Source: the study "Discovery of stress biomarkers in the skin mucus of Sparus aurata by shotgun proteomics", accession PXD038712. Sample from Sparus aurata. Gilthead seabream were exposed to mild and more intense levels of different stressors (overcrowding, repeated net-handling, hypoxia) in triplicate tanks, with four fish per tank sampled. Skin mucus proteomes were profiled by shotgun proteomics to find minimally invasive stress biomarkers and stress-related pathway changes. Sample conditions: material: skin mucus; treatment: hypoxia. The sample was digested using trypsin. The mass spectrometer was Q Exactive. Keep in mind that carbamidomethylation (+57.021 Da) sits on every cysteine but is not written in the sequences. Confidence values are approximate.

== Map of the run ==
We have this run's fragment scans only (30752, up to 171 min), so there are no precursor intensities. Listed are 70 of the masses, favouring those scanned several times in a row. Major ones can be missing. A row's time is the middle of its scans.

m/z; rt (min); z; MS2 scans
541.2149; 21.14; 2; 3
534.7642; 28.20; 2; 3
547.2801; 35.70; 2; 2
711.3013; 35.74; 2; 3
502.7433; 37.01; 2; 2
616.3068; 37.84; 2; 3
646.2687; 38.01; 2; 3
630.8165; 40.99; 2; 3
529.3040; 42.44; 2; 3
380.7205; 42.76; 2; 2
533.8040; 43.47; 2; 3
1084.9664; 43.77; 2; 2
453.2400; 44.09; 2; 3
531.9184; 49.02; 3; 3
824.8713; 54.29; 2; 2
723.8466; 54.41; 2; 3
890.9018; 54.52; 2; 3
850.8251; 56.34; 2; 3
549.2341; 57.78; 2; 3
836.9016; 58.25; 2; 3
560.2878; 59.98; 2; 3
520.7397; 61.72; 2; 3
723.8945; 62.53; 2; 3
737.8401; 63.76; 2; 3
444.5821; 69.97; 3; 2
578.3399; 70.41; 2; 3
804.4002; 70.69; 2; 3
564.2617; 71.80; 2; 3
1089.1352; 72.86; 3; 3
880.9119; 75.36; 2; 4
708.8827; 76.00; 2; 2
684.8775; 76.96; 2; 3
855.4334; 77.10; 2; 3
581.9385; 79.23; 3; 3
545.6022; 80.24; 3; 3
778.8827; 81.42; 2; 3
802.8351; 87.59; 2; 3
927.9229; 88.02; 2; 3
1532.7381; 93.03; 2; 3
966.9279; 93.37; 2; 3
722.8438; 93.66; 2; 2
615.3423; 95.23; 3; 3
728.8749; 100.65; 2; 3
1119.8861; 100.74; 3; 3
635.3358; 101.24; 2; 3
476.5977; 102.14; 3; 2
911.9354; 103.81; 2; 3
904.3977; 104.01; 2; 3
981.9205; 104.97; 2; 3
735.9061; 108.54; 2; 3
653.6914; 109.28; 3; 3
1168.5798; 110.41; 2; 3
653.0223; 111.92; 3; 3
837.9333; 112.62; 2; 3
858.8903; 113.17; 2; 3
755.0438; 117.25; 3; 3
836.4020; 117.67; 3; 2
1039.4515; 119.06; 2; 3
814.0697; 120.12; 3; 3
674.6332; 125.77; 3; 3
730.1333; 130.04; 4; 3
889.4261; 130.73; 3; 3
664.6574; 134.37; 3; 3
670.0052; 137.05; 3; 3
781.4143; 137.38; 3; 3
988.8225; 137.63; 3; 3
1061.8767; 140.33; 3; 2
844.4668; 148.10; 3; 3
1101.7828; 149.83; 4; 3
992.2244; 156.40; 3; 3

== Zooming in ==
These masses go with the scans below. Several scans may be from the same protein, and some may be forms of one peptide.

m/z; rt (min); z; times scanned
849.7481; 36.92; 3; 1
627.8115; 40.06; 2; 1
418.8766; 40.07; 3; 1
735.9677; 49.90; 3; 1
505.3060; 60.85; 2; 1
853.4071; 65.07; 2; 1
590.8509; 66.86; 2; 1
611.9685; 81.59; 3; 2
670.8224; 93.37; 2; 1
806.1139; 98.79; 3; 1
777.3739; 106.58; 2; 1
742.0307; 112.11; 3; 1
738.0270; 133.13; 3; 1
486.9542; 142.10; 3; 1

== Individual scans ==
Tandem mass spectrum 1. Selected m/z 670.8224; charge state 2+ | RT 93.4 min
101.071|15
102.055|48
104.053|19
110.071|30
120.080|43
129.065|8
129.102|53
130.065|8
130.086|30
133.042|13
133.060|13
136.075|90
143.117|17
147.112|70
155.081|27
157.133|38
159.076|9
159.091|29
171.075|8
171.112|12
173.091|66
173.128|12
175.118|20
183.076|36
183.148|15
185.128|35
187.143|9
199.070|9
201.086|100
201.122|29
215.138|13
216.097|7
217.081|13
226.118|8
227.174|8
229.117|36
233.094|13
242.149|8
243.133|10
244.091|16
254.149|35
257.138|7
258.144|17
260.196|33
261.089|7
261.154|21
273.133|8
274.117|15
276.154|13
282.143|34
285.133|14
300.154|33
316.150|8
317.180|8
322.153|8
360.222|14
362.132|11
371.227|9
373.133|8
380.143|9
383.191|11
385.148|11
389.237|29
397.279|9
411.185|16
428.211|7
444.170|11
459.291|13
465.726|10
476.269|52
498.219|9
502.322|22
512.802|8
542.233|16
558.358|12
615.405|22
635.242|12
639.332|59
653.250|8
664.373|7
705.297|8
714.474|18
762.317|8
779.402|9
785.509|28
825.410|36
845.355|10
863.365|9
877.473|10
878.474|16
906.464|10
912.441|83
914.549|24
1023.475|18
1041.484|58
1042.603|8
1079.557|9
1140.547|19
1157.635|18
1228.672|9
Putative peptide: EAVESWYSEIK
Assignment confidence: 99%
Source protein: Im:7150988 (LOC115581205, A0A671YVP4)
Assigned peaks:
  147.112 y1
  260.196 y2
  389.237 y3
  476.269 y4
  639.332 y5
  825.410 y6
  912.441 y7
  1041.484 y8
  1140.547 y9
  201.086 b2
  300.154 b3
  129.102 y1-18
  130.086 y1-17
  371.227 y3-18
  1023.475 y8-18
  183.076 b2-18
  282.143 b3-18
  411.185 b4-18
  498.219 b5-18
  102.055 a1
  173.091 a2
  143.117 internal-AV-28
  171.112 internal-AV
  199.070 internal-ES-18
  201.122 internal-VE-28
  215.138 internal-EI-28
  217.081 internal-ES
  229.117 internal-VE
  243.133 internal-EI
  274.117 internal-SW
  316.150 internal-VES
  362.132 internal-YSE-18
  380.143 internal-YSE
  136.075 imm Y
  159.091 imm W
Likely interfering peptide: LADQEAVIILEK, charge 2, m/z 671.38; its peaks: b2 185.128, y2 276.154, b4 428.211, y4 502.322, y5 615.405, y6 714.474, y7 785.509, y8 914.549, y9 1042.603, y10 1157.635, y11 1228.672

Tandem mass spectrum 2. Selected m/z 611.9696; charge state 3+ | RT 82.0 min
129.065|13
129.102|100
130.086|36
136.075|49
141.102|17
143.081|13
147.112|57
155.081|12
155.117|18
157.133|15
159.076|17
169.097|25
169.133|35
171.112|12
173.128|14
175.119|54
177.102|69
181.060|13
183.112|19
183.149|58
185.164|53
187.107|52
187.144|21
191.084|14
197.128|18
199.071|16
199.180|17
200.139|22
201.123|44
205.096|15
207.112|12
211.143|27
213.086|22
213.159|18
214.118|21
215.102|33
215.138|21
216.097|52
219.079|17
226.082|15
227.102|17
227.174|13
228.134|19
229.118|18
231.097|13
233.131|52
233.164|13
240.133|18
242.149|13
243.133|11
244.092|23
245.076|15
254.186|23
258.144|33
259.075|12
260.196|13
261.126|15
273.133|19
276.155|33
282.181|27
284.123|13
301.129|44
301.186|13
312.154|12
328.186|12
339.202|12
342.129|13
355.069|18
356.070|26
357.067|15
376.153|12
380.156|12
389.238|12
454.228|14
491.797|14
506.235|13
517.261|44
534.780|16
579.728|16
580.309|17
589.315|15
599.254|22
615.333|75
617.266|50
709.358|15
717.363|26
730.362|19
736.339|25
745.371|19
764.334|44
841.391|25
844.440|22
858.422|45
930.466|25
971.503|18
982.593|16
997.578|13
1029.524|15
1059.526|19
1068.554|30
Putative peptide: HYTSQFPLQDPELEK selected as M+2
Assignment confidence: 99%
Source protein: Exocyst complex component (EXOC6B, A0A671VBK1)
Assigned peaks:
  147.112 y1
  276.155 y2
  389.238 y3
  615.333 y5
  730.362 y6
  858.422 y7
  971.503 y8
  1068.554 y9
  534.780 y9(2+)
  301.129 b2
  617.266 b5
  764.334 b6
  129.102 y1-18
  130.086 y1-17
  258.144 y2-18
  841.391 y7-17
  599.254 b5-18
  273.133 a2
  736.339 a6
  339.202 internal-PLQ
  342.129 internal-DPE
  454.228 internal-PLQD
  136.075 imm Y

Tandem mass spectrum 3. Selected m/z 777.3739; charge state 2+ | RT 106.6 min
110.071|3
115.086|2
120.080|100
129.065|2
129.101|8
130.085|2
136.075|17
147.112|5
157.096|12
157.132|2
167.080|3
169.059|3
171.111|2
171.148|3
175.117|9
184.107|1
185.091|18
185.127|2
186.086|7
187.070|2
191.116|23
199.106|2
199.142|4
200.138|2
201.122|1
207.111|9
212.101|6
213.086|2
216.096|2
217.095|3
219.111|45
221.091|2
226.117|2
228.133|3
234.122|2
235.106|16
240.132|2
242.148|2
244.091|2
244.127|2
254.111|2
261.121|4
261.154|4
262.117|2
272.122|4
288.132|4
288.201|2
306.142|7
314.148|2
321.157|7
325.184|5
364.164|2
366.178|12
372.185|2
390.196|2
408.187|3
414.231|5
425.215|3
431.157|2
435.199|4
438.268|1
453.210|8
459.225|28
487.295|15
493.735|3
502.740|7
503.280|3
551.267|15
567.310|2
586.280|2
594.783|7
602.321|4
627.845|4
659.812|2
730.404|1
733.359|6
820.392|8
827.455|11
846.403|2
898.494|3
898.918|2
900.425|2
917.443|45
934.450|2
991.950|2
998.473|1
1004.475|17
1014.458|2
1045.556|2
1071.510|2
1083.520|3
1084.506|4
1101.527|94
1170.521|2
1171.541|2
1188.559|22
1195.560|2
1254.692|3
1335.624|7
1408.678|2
Putative peptide: FAFSPSPSMDQALR
Assignment confidence: 99%
Source protein: Ubiquitin conjugating enzyme E2 N (ube2nb, A0A671UJB4)
Assigned peaks:
  175.117 y1
  288.201 y2
  487.295 y4
  602.321 y5
  733.359 y6
  820.392 y7
  917.443 y8
  459.225 y8(2+)
  1004.475 y9
  502.740 y9(2+)
  1101.527 y10
  551.267 y10(2+)
  1188.559 y11
  594.783 y11(2+)
  1335.624 y12
  219.111 b2
  366.178 b3
  453.210 b4
  900.425 y8-17
  493.735 y9-18(2+)
  1083.520 y10-18
  1084.506 y10-17
  1171.541 y11-17
  435.199 b4-18
  191.116 a2
  425.215 a4
  157.096 internal-SP-28
  157.132 internal-AL-28
  167.080 internal-SP-18
  185.091 internal-SP
  185.127 internal-AL
  207.111 internal-FS-28
  216.096 internal-DQ-28
  217.095 internal-FS-18
  235.106 internal-FS
  244.091 internal-DQ
  254.111 internal-SPS-18
  272.122 internal-SPS
  288.132 internal-AFS-18
  306.142 internal-AFS
  431.157 internal-PSMD
  120.080 imm F

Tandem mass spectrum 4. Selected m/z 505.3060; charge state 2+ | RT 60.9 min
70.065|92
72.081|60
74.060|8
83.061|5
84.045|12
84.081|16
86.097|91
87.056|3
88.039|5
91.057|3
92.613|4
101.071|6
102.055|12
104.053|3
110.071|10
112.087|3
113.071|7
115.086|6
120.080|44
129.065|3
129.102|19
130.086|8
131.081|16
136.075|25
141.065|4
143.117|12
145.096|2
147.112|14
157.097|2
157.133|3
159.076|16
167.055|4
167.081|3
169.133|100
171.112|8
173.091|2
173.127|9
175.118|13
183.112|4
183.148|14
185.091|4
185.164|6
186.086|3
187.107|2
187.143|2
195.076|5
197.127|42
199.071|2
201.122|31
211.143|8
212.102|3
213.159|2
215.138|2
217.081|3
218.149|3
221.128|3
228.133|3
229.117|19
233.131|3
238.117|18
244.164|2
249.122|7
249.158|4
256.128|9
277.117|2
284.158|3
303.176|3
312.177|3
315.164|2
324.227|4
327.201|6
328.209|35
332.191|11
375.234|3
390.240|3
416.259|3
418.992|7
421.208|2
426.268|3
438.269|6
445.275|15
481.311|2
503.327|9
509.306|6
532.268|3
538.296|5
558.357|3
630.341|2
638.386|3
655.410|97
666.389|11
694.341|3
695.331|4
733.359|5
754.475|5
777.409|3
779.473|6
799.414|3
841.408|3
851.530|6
Putative peptide: ASPVPILNAK
Assignment confidence: 99%
Source protein: acetyl-CoA carboxylase (ACACA, A0A671UZ66)
Assigned peaks:
  147.112 y1
  218.149 y2
  332.191 y3
  445.275 y4
  558.357 y5
  655.410 y6
  328.209 y6(2+)
  754.475 y7
  851.530 y8
  426.268 y8(2+)
  159.076 b2
  256.128 b3
  129.102 y1-18
  130.086 y1-17
  201.122 y2-17
  315.164 y3-17
  638.386 y6-17
  141.065 b2-18
  238.117 b3-18
  131.081 a2
  228.133 a3
  157.097 internal-SP-28
  167.081 internal-SP-18
  169.133 internal-PV-28
  183.148 internal-PI-28
  185.091 internal-SP
  186.086 internal-NA
  197.127 internal-PV
  211.143 internal-PI
  284.158 internal-SPV
  324.227 internal-PIL
  438.269 internal-PILN
  509.306 internal-PILNA
  70.065 imm P
  72.081 imm V
  84.081 imm K-17
  86.097 imm L/I
  87.056 imm N

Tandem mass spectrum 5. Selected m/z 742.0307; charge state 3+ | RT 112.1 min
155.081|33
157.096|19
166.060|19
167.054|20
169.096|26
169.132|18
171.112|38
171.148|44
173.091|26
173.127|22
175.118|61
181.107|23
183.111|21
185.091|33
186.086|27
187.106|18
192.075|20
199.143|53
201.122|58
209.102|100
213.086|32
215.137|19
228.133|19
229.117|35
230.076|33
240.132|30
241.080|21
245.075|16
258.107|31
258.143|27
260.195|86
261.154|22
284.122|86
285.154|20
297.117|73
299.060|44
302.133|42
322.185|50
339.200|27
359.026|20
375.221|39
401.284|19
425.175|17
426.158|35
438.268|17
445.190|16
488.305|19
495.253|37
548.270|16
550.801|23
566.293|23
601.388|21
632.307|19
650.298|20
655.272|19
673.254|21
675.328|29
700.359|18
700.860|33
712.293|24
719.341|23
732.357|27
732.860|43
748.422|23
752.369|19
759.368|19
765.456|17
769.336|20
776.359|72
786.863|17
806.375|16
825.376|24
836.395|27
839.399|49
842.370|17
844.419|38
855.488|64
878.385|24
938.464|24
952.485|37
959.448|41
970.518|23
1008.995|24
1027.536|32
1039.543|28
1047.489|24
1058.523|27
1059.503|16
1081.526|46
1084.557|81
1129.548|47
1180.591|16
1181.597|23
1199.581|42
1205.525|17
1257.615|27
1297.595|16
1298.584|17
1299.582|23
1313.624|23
Putative peptide: AHIVFDFHQAVDGVQEQQR
Assignment confidence: 90%
Source protein: Adenylosuccinate synthetase isozyme 2 (ADSS2, A0A671YIF1)
Assigned peaks:
  175.118 y1
  844.419 y7
  959.448 y8
  1058.523 y9
  1129.548 y10
  1257.615 y11
  209.102 b2
  322.185 b3
  548.270 b9(2+)
  719.341 b13(2+)
  181.107 a2

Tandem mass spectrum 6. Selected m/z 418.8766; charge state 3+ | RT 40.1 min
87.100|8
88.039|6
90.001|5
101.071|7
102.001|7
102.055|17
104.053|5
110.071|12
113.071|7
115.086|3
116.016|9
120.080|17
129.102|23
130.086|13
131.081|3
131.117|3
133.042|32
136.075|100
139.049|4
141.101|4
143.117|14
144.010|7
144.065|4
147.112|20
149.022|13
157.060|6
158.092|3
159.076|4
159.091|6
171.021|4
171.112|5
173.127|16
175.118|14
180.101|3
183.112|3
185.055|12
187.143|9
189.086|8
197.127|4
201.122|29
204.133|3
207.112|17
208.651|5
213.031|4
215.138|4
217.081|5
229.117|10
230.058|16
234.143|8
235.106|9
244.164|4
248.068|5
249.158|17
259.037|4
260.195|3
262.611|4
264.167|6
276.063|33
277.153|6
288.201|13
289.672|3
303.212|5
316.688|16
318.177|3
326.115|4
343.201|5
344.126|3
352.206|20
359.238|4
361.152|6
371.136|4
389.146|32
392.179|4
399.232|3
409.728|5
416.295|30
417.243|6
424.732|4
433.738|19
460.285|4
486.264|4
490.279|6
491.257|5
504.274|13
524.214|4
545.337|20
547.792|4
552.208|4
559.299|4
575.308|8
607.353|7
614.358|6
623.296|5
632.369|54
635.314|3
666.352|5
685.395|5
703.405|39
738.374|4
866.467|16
Putative peptide: CDLYASELRK
Assignment confidence: 99%
Source protein: B30.2/SPRY domain-containing protein (A0A671Y9Y9)
Assigned peaks:
  147.112 y1
  303.212 y2
  416.295 y3
  208.651 y3(2+)
  545.337 y4
  632.369 y5
  316.688 y5(2+)
  703.405 y6
  352.206 y6(2+)
  866.467 y7
  433.738 y7(2+)
  490.279 y8(2+)
  547.792 y9(2+)
  276.063 b2
  389.146 b3
  552.208 b4
  129.102 y1-18
  130.086 y1-17
  264.167 y4-18(2+)
  614.358 y5-18
  685.395 y6-18
  343.201 y6-18(2+)
  424.732 y7-18(2+)
  371.136 b3-18
  133.042 a1
  248.068 a2
  361.152 a3
  524.214 a4
  131.081 internal-AS-28
  159.076 internal-AS
  189.086 internal-SE-28
  201.122 internal-DL-28
  207.112 internal-YA-28
  217.081 internal-SE
  229.117 internal-DL
  235.106 internal-YA
  249.158 internal-LY-28
  277.153 internal-LY
  392.179 internal-DLY
  399.232 internal-ELR
  486.264 internal-SELR
  88.039 imm D
  102.055 imm E
  136.075 imm Y

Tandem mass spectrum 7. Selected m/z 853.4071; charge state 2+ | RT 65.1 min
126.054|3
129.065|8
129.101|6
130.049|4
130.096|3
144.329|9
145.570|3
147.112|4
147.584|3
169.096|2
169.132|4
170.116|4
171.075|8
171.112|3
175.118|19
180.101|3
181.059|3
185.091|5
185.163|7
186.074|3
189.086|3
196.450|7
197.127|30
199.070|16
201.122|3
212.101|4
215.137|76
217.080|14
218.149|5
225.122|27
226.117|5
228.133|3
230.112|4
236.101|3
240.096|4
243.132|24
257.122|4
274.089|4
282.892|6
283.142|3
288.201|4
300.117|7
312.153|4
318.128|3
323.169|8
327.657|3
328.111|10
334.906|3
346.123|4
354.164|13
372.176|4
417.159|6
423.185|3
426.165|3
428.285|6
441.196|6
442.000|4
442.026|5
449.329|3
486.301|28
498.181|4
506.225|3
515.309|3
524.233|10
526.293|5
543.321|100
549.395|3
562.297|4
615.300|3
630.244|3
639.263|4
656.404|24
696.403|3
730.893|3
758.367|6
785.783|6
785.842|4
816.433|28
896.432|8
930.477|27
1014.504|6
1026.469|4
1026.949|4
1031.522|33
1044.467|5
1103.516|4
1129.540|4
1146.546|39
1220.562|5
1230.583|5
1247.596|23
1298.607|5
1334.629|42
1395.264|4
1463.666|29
Putative peptide: EIESTDTNCIGPTLR
Assignment confidence: 99%
Source protein: Exocyst complex component (EXOC6B, A0A671VBK1)
Assigned peaks:
  175.118 y1
  288.201 y2
  486.301 y4
  543.321 y5
  656.404 y6
  816.433 y7
  930.477 y8
  1031.522 y9
  1146.546 y10
  1247.596 y11
  1334.629 y12
  1463.666 y13
  243.132 b2
  372.176 b3
  526.293 y5-17
  1014.504 y9-17
  615.300 y11-18(2+)
  225.122 b2-18
  354.164 b3-18
  441.196 b4-18
  215.137 a2
  171.075 internal-ST-18
  171.112 internal-IG
  189.086 internal-ST
  199.070 internal-ES-18
  217.080 internal-ES
  300.117 internal-EST-18
  318.128 internal-EST

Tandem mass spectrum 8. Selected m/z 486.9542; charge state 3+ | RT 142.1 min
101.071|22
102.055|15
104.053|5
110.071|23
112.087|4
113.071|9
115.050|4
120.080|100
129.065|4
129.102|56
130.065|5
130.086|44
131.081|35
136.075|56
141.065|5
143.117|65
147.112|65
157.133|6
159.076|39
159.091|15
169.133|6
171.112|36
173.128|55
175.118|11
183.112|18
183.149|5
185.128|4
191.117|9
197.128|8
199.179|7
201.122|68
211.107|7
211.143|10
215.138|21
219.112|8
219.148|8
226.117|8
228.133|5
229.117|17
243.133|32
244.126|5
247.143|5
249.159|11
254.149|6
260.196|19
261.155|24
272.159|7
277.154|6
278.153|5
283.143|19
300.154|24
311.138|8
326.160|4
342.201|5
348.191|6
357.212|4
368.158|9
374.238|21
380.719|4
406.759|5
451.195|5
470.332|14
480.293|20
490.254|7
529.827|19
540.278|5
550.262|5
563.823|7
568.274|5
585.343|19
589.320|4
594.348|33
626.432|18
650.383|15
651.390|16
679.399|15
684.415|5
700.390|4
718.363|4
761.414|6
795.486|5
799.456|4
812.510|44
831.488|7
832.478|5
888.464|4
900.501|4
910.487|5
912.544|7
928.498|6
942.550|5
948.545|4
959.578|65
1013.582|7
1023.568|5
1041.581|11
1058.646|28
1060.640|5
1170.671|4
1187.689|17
Putative peptide: TGIEVFWRPLLK
Assignment confidence: 99%
Source protein: Alpha-galactosidase (NAGA, A0A671WXG3)
Assigned peaks:
  147.112 y1
  260.196 y2
  470.332 y4
  626.432 y5
  812.510 y6
  406.759 y6(2+)
  959.578 y7
  480.293 y7(2+)
  1058.646 y8
  529.827 y8(2+)
  1187.689 y9
  594.348 y9(2+)
  679.399 y11(2+)
  159.076 b2
  272.159 b3
  129.102 y1-18
  130.086 y1-17
  795.486 y6-17
  942.550 y7-17
  1170.671 y9-17
  585.343 y9-18(2+)
  141.065 b2-18
  254.149 b3-18
  131.081 a2
  143.117 internal-GI-28
  171.112 internal-GI
  183.149 internal-PL-28
  201.122 internal-EV-28
  211.107 internal-EV-18
  211.143 internal-PL
  215.138 internal-IE-28
  219.148 internal-VF-28
  229.117 internal-EV
  243.133 internal-IE
  247.143 internal-VF
  300.154 internal-GIE
  342.201 internal-IEV
  490.254 internal-FWR
  589.320 internal-VFWR
  102.055 imm E
  112.087 imm R-17
  120.080 imm F
  159.091 imm W

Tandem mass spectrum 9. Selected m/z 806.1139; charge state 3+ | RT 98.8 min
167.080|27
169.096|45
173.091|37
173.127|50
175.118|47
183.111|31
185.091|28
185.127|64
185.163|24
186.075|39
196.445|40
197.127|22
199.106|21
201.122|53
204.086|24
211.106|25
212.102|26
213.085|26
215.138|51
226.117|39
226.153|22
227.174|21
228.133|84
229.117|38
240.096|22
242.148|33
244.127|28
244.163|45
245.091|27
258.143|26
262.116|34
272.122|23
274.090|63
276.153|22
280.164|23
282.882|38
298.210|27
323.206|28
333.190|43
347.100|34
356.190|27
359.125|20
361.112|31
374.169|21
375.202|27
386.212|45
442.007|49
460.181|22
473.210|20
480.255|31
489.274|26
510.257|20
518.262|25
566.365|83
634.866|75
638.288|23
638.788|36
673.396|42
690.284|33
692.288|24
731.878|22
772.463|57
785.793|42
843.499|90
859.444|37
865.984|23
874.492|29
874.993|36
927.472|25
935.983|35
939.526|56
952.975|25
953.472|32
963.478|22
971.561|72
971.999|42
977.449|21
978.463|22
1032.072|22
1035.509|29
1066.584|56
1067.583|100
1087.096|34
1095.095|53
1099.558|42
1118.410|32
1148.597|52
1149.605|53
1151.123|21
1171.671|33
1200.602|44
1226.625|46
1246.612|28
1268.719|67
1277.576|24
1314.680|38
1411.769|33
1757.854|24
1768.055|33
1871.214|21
Putative peptide: VQQAELHTGALPSIQAVALRGEK
Assignment confidence: 99%
Source protein: acetyl-CoA carboxylase (ACACA, A0A671UZ66)
Assigned peaks:
  276.153 y2
  489.274 y4
  673.396 y6
  772.463 y7
  843.499 y8
  971.561 y9
  1171.671 y11
  1268.719 y12
  634.866 y12(2+)
  874.492 y17(2+)
  1095.095 y21(2+)
  228.133 b2
  356.190 b3
  1035.509 b10
  518.262 b10(2+)
  1148.597 b11
  258.143 y2-18
  865.984 y17-17(2+)
  211.106 b2-17
  1314.680 b13-18
  242.148 internal-GAL
  874.993 y17(2+) M+1
  1149.605 b11 M+1

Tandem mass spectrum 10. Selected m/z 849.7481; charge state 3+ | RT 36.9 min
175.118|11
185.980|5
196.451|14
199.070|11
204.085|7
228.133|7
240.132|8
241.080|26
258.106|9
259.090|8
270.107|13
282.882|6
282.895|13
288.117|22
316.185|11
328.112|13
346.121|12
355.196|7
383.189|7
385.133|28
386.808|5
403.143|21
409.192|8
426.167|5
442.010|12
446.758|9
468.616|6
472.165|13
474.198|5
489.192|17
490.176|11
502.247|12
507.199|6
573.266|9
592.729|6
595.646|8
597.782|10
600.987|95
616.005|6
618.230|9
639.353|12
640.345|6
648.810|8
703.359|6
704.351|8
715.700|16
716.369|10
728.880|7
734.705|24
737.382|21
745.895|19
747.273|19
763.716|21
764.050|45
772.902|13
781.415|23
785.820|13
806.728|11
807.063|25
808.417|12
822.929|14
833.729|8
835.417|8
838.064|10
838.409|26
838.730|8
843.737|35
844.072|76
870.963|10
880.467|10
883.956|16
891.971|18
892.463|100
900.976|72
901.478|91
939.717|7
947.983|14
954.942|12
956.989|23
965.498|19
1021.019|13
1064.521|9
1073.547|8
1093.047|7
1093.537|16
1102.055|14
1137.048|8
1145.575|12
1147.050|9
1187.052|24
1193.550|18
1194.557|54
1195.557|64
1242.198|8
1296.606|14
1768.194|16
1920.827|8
Putative peptide: [Acetyl]-SESGSQEPAAAPNGSSRPRPPVGNR
Assignment confidence: 99%
Source protein: Adenylosuccinate synthetase isozyme 2 (ADSS2, A0A671YIF1)
Assigned peaks:
  175.118 y1
  639.353 y6
  446.758 y8(2+)
  640.345 y12(2+)
  745.895 y14(2+)
  781.415 y15(2+)
  900.976 y18(2+)
  965.498 y19(2+)
  734.705 y22(3+)
  763.716 y23(3+)
  806.728 y24(3+)
  259.090 b2
  346.121 b3
  403.143 b4
  490.176 b5
  618.230 b6
  747.273 b7
  954.942 b19(2+)
  1187.052 b24(2+)
  737.382 y14-17(2+)
  772.902 y15-17(2+)
  808.417 y16-17(2+)
  891.971 y18-18(2+)
  892.463 y18-17(2+)
  956.989 y19-17(2+)
  1021.019 y20-17(2+)
  1064.521 y21-17(2+)
  1093.047 y22-17(2+)
  241.080 b2-18
  328.112 b3-18
  385.133 b4-18
  472.165 b5-18
  843.737 precursor-18(3+)
  844.072 precursor-17(3+)
  240.132 internal-PAA
  258.106 internal-QE
  764.050 y23(3+) M+1
  807.063 y24(3+) M+1
  901.478 y18(2+) M+1

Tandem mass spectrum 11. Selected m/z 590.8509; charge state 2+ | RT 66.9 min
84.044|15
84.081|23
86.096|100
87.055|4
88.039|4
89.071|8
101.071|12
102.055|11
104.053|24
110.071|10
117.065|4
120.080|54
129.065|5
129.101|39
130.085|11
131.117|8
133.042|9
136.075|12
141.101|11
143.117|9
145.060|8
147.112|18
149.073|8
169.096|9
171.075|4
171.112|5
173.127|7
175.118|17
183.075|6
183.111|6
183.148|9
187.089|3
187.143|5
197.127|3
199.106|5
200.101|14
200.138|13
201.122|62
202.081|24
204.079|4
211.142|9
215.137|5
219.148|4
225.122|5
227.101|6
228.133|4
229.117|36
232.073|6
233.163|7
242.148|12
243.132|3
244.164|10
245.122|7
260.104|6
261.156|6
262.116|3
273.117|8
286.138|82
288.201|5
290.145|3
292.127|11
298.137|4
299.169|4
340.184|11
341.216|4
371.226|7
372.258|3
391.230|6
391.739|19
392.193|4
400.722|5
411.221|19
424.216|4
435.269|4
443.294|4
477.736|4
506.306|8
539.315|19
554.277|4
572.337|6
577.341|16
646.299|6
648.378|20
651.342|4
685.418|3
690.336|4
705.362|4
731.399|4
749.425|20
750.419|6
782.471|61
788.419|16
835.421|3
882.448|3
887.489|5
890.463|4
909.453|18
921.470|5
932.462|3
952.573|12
Putative peptide: DIGLPLEAKPK
Assignment confidence: 99%
Source protein: Endothelial differentiation-related factor 1 (EDF1, A0A671VDY7)
Assigned peaks:
  147.112 y1
  244.164 y2
  372.258 y3
  443.294 y4
  572.337 y5
  685.418 y6
  782.471 y7
  391.739 y7(2+)
  952.573 y9
  229.117 b2
  286.138 b3
  129.101 y1-18
  130.085 y1-17
  88.039 a1
  201.122 a2
  340.184 internal-PLE
  411.221 internal-PLEA
  539.315 internal-PLEAK
  84.044 imm E-18
  84.081 imm K-17
  86.096 imm L/I
  102.055 imm E
Likely interfering peptide: SGGACTAAAFLR, charge 2, m/z 591.29; its peaks: b2 145.060, y1 175.118, b3 202.081, b4 273.117, y2 288.201, y3 435.269, y4 506.306, y5 577.341, y6 648.378, y7 749.425, y8 909.453

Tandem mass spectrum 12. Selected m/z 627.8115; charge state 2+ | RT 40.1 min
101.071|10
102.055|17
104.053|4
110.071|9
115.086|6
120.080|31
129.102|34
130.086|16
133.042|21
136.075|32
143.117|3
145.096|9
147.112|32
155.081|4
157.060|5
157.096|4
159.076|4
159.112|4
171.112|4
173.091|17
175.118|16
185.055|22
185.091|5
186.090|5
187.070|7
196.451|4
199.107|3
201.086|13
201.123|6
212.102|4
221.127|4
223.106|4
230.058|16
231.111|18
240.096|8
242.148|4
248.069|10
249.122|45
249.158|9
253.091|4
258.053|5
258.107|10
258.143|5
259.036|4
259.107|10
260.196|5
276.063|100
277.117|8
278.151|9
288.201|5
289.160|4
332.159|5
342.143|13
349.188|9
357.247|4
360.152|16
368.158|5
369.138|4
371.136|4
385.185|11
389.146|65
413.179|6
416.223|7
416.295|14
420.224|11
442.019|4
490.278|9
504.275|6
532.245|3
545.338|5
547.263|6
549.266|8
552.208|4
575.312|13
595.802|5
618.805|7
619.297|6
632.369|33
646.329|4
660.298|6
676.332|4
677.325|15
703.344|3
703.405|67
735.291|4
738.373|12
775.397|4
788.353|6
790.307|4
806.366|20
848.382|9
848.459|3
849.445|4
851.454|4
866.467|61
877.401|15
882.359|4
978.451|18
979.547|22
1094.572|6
Same neutral mass as scan 6, at another charge and at about the same time. Recurring here: scan 6's b4, y1, y3, y4, y5, y6, y7 and y8(2+).
Putative peptide: CDLYASELRK
Assignment confidence: 99%
Source protein: B30.2/SPRY domain-containing protein (A0A671Y9Y9)
Assigned peaks:
  147.112 y1
  416.295 y3
  545.338 y4
  632.369 y5
  703.405 y6
  866.467 y7
  979.547 y8
  490.278 y8(2+)
  1094.572 y9
  276.063 b2
  389.146 b3
  552.208 b4
  129.102 y1-18
  130.086 y1-17
  848.459 y7-18
  849.445 y7-17
  258.053 b2-18
  371.136 b3-18
  133.042 a1
  248.069 a2
  618.805 precursor-18(2+)
  619.297 precursor-17(2+)
  159.076 internal-AS
  102.055 imm E
  136.075 imm Y

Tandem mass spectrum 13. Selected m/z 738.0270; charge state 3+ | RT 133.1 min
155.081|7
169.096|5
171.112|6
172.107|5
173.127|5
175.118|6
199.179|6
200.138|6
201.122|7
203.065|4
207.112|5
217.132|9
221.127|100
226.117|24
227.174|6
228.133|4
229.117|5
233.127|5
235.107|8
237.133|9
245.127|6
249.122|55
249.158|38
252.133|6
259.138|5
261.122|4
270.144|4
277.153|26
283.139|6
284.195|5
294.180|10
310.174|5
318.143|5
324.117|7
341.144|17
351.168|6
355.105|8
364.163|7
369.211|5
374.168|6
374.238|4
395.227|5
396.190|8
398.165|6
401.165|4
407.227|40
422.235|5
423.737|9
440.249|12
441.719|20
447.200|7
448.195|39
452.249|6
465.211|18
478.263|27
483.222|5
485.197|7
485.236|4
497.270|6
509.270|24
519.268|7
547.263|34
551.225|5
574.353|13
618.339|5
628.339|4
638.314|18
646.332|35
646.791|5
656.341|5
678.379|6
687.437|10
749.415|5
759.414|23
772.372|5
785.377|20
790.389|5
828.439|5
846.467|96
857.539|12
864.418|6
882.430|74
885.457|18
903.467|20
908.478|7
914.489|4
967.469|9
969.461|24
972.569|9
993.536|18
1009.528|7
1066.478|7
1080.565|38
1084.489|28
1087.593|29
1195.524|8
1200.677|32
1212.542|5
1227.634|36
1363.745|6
Putative peptide: YFHVVISGPQDSPFEGGTFK
Assignment confidence: 99%
Source protein: Ubiquitin conjugating enzyme E2 N (ube2nb, A0A671UJB4)
Assigned peaks:
  294.180 y2
  395.227 y3
  452.249 y4
  509.270 y5
  638.314 y6
  785.377 y7
  882.430 y8
  441.719 y8(2+)
  969.461 y9
  485.236 y9(2+)
  1084.489 y10
  1212.542 y11
  448.195 b3
  547.263 b4
  646.332 b5
  759.414 b6
  903.467 b8
  277.153 y2-17
  864.418 y8-18
  1066.478 y10-18
  1195.524 y11-17
  646.791 y12-17(2+)
  828.439 b7-18
  885.457 b8-18
  283.139 a2
  519.268 a4
  618.339 a5
  155.081 internal-GP
  173.127 internal-IS-28
  201.122 internal-IS
  203.065 internal-DS
  217.132 internal-PF-28
  226.117 internal-PQ
  237.133 internal-HV
  245.127 internal-PF
  341.144 internal-PQD
  374.168 internal-PFE
  398.165 internal-GPQD
Likely interfering peptide: TFFSFPATVAPYK, charge 2, m/z 738.39; its peaks: b2 249.122, y2 310.174, b3 396.190, y3 407.227, y4 478.263, b4 483.222, y6 678.379, y7 749.415, y8 846.467, y9 993.536, y10 1080.565, y11 1227.634

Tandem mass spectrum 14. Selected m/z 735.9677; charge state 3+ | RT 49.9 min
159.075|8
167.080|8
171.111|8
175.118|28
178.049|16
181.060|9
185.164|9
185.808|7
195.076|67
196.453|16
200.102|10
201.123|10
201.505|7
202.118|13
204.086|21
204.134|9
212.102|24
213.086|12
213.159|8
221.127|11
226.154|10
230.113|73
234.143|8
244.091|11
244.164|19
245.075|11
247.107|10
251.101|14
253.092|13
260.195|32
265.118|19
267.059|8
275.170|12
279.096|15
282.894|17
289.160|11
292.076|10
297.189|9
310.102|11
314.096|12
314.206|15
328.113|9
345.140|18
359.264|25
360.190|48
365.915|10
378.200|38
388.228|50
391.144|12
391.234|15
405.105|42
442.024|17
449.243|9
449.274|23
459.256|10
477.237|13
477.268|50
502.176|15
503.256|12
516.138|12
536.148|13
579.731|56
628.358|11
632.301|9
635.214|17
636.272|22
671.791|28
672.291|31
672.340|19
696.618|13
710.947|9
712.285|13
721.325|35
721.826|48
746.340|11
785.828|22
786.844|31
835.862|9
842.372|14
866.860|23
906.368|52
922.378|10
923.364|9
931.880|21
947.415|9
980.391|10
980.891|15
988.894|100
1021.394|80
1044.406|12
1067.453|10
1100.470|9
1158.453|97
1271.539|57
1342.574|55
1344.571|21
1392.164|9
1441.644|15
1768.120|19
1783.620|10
Putative peptide: TQDECMVALHDCNEDVNR
Assignment confidence: 99%
Source protein: Ubiquitin associated protein 2b (LOC115581831, A0A671VN86)
Assigned peaks:
  175.118 y1
  289.160 y2
  388.228 y3
  503.256 y4
  632.301 y5
  746.340 y6
  906.368 y7
  1021.394 y8
  1158.453 y9
  579.731 y9(2+)
  1271.539 y10
  636.272 y10(2+)
  1342.574 y11
  671.791 y11(2+)
  1441.644 y12
  721.325 y12(2+)
  786.844 y13(2+)
  866.860 y14(2+)
  988.894 y16(2+)
  230.113 b2
  345.140 b3
  922.378 y15-18(2+)
  1044.406 y17-17(2+)
  212.102 b2-18
  213.086 b2-17
  328.113 b3-17
  202.118 a2
  171.111 internal-VA
  244.091 internal-QD
  245.075 internal-DE
  253.092 internal-HD
  292.076 internal-CM
  391.144 internal-CMV
  405.105 internal-DEC
  536.148 internal-DECM
  672.291 y11(2+) M+1
  721.826 y12(2+) M+1

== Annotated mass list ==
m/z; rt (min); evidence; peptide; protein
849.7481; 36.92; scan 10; [Acetyl]-SESGSQEPAAAPNGSSRPRPPVGNR; ADSS2
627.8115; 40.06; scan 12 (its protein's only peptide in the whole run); CDLYASELRK; B30.2/SPRY domain-containing protein (A0A671Y9Y9) (rests on one peptide)
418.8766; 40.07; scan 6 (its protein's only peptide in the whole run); CDLYASELRK; B30.2/SPRY domain-containing protein (A0A671Y9Y9) (rests on one peptide)
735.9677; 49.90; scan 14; TQDECMVALHDCNEDVNR; Ubiquitin associated protein 2b (A0A671VN86)
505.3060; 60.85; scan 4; ASPVPILNAK; ACACA
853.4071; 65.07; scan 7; EIESTDTNCIGPTLR; EXOC6B
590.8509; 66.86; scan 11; DIGLPLEAKPK; EDF1
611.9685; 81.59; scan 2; HYTSQFPLQDPELEK selected as M+2; EXOC6B
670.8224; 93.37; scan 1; EAVESWYSEIK; Im:7150988 (A0A671YVP4)
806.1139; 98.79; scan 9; VQQAELHTGALPSIQAVALRGEK; ACACA
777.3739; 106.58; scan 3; FAFSPSPSMDQALR; ube2nb
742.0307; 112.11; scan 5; AHIVFDFHQAVDGVQEQQR; ADSS2
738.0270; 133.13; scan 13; YFHVVISGPQDSPFEGGTFK; ube2nb
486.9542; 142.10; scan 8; TGIEVFWRPLLK; NAGA

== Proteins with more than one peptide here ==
- Scans 2 and 7: 2 peptides of Exocyst complex component (EXOC6B, A0A671VBK1). These scans cover residues 20-34 and 459-473 of its 807 residues.
- Scans 3 and 13: 2 peptides of Ubiquitin conjugating enzyme E2 N (ube2nb, A0A671UJB4). These scans cover residues 34-53 and 147-160 of its 163 residues.
- Scans 4 and 9: 2 peptides of acetyl-CoA carboxylase (ACACA, A0A671UZ66). These scans cover residues 824-846 and 1927-1936 of its 2367 residues.
- Scans 5 and 10: 2 peptides of Adenylosuccinate synthetase isozyme 2 (ADSS2, A0A671YIF1). These scans cover residues 52-76 and 180-198 of its 503 residues.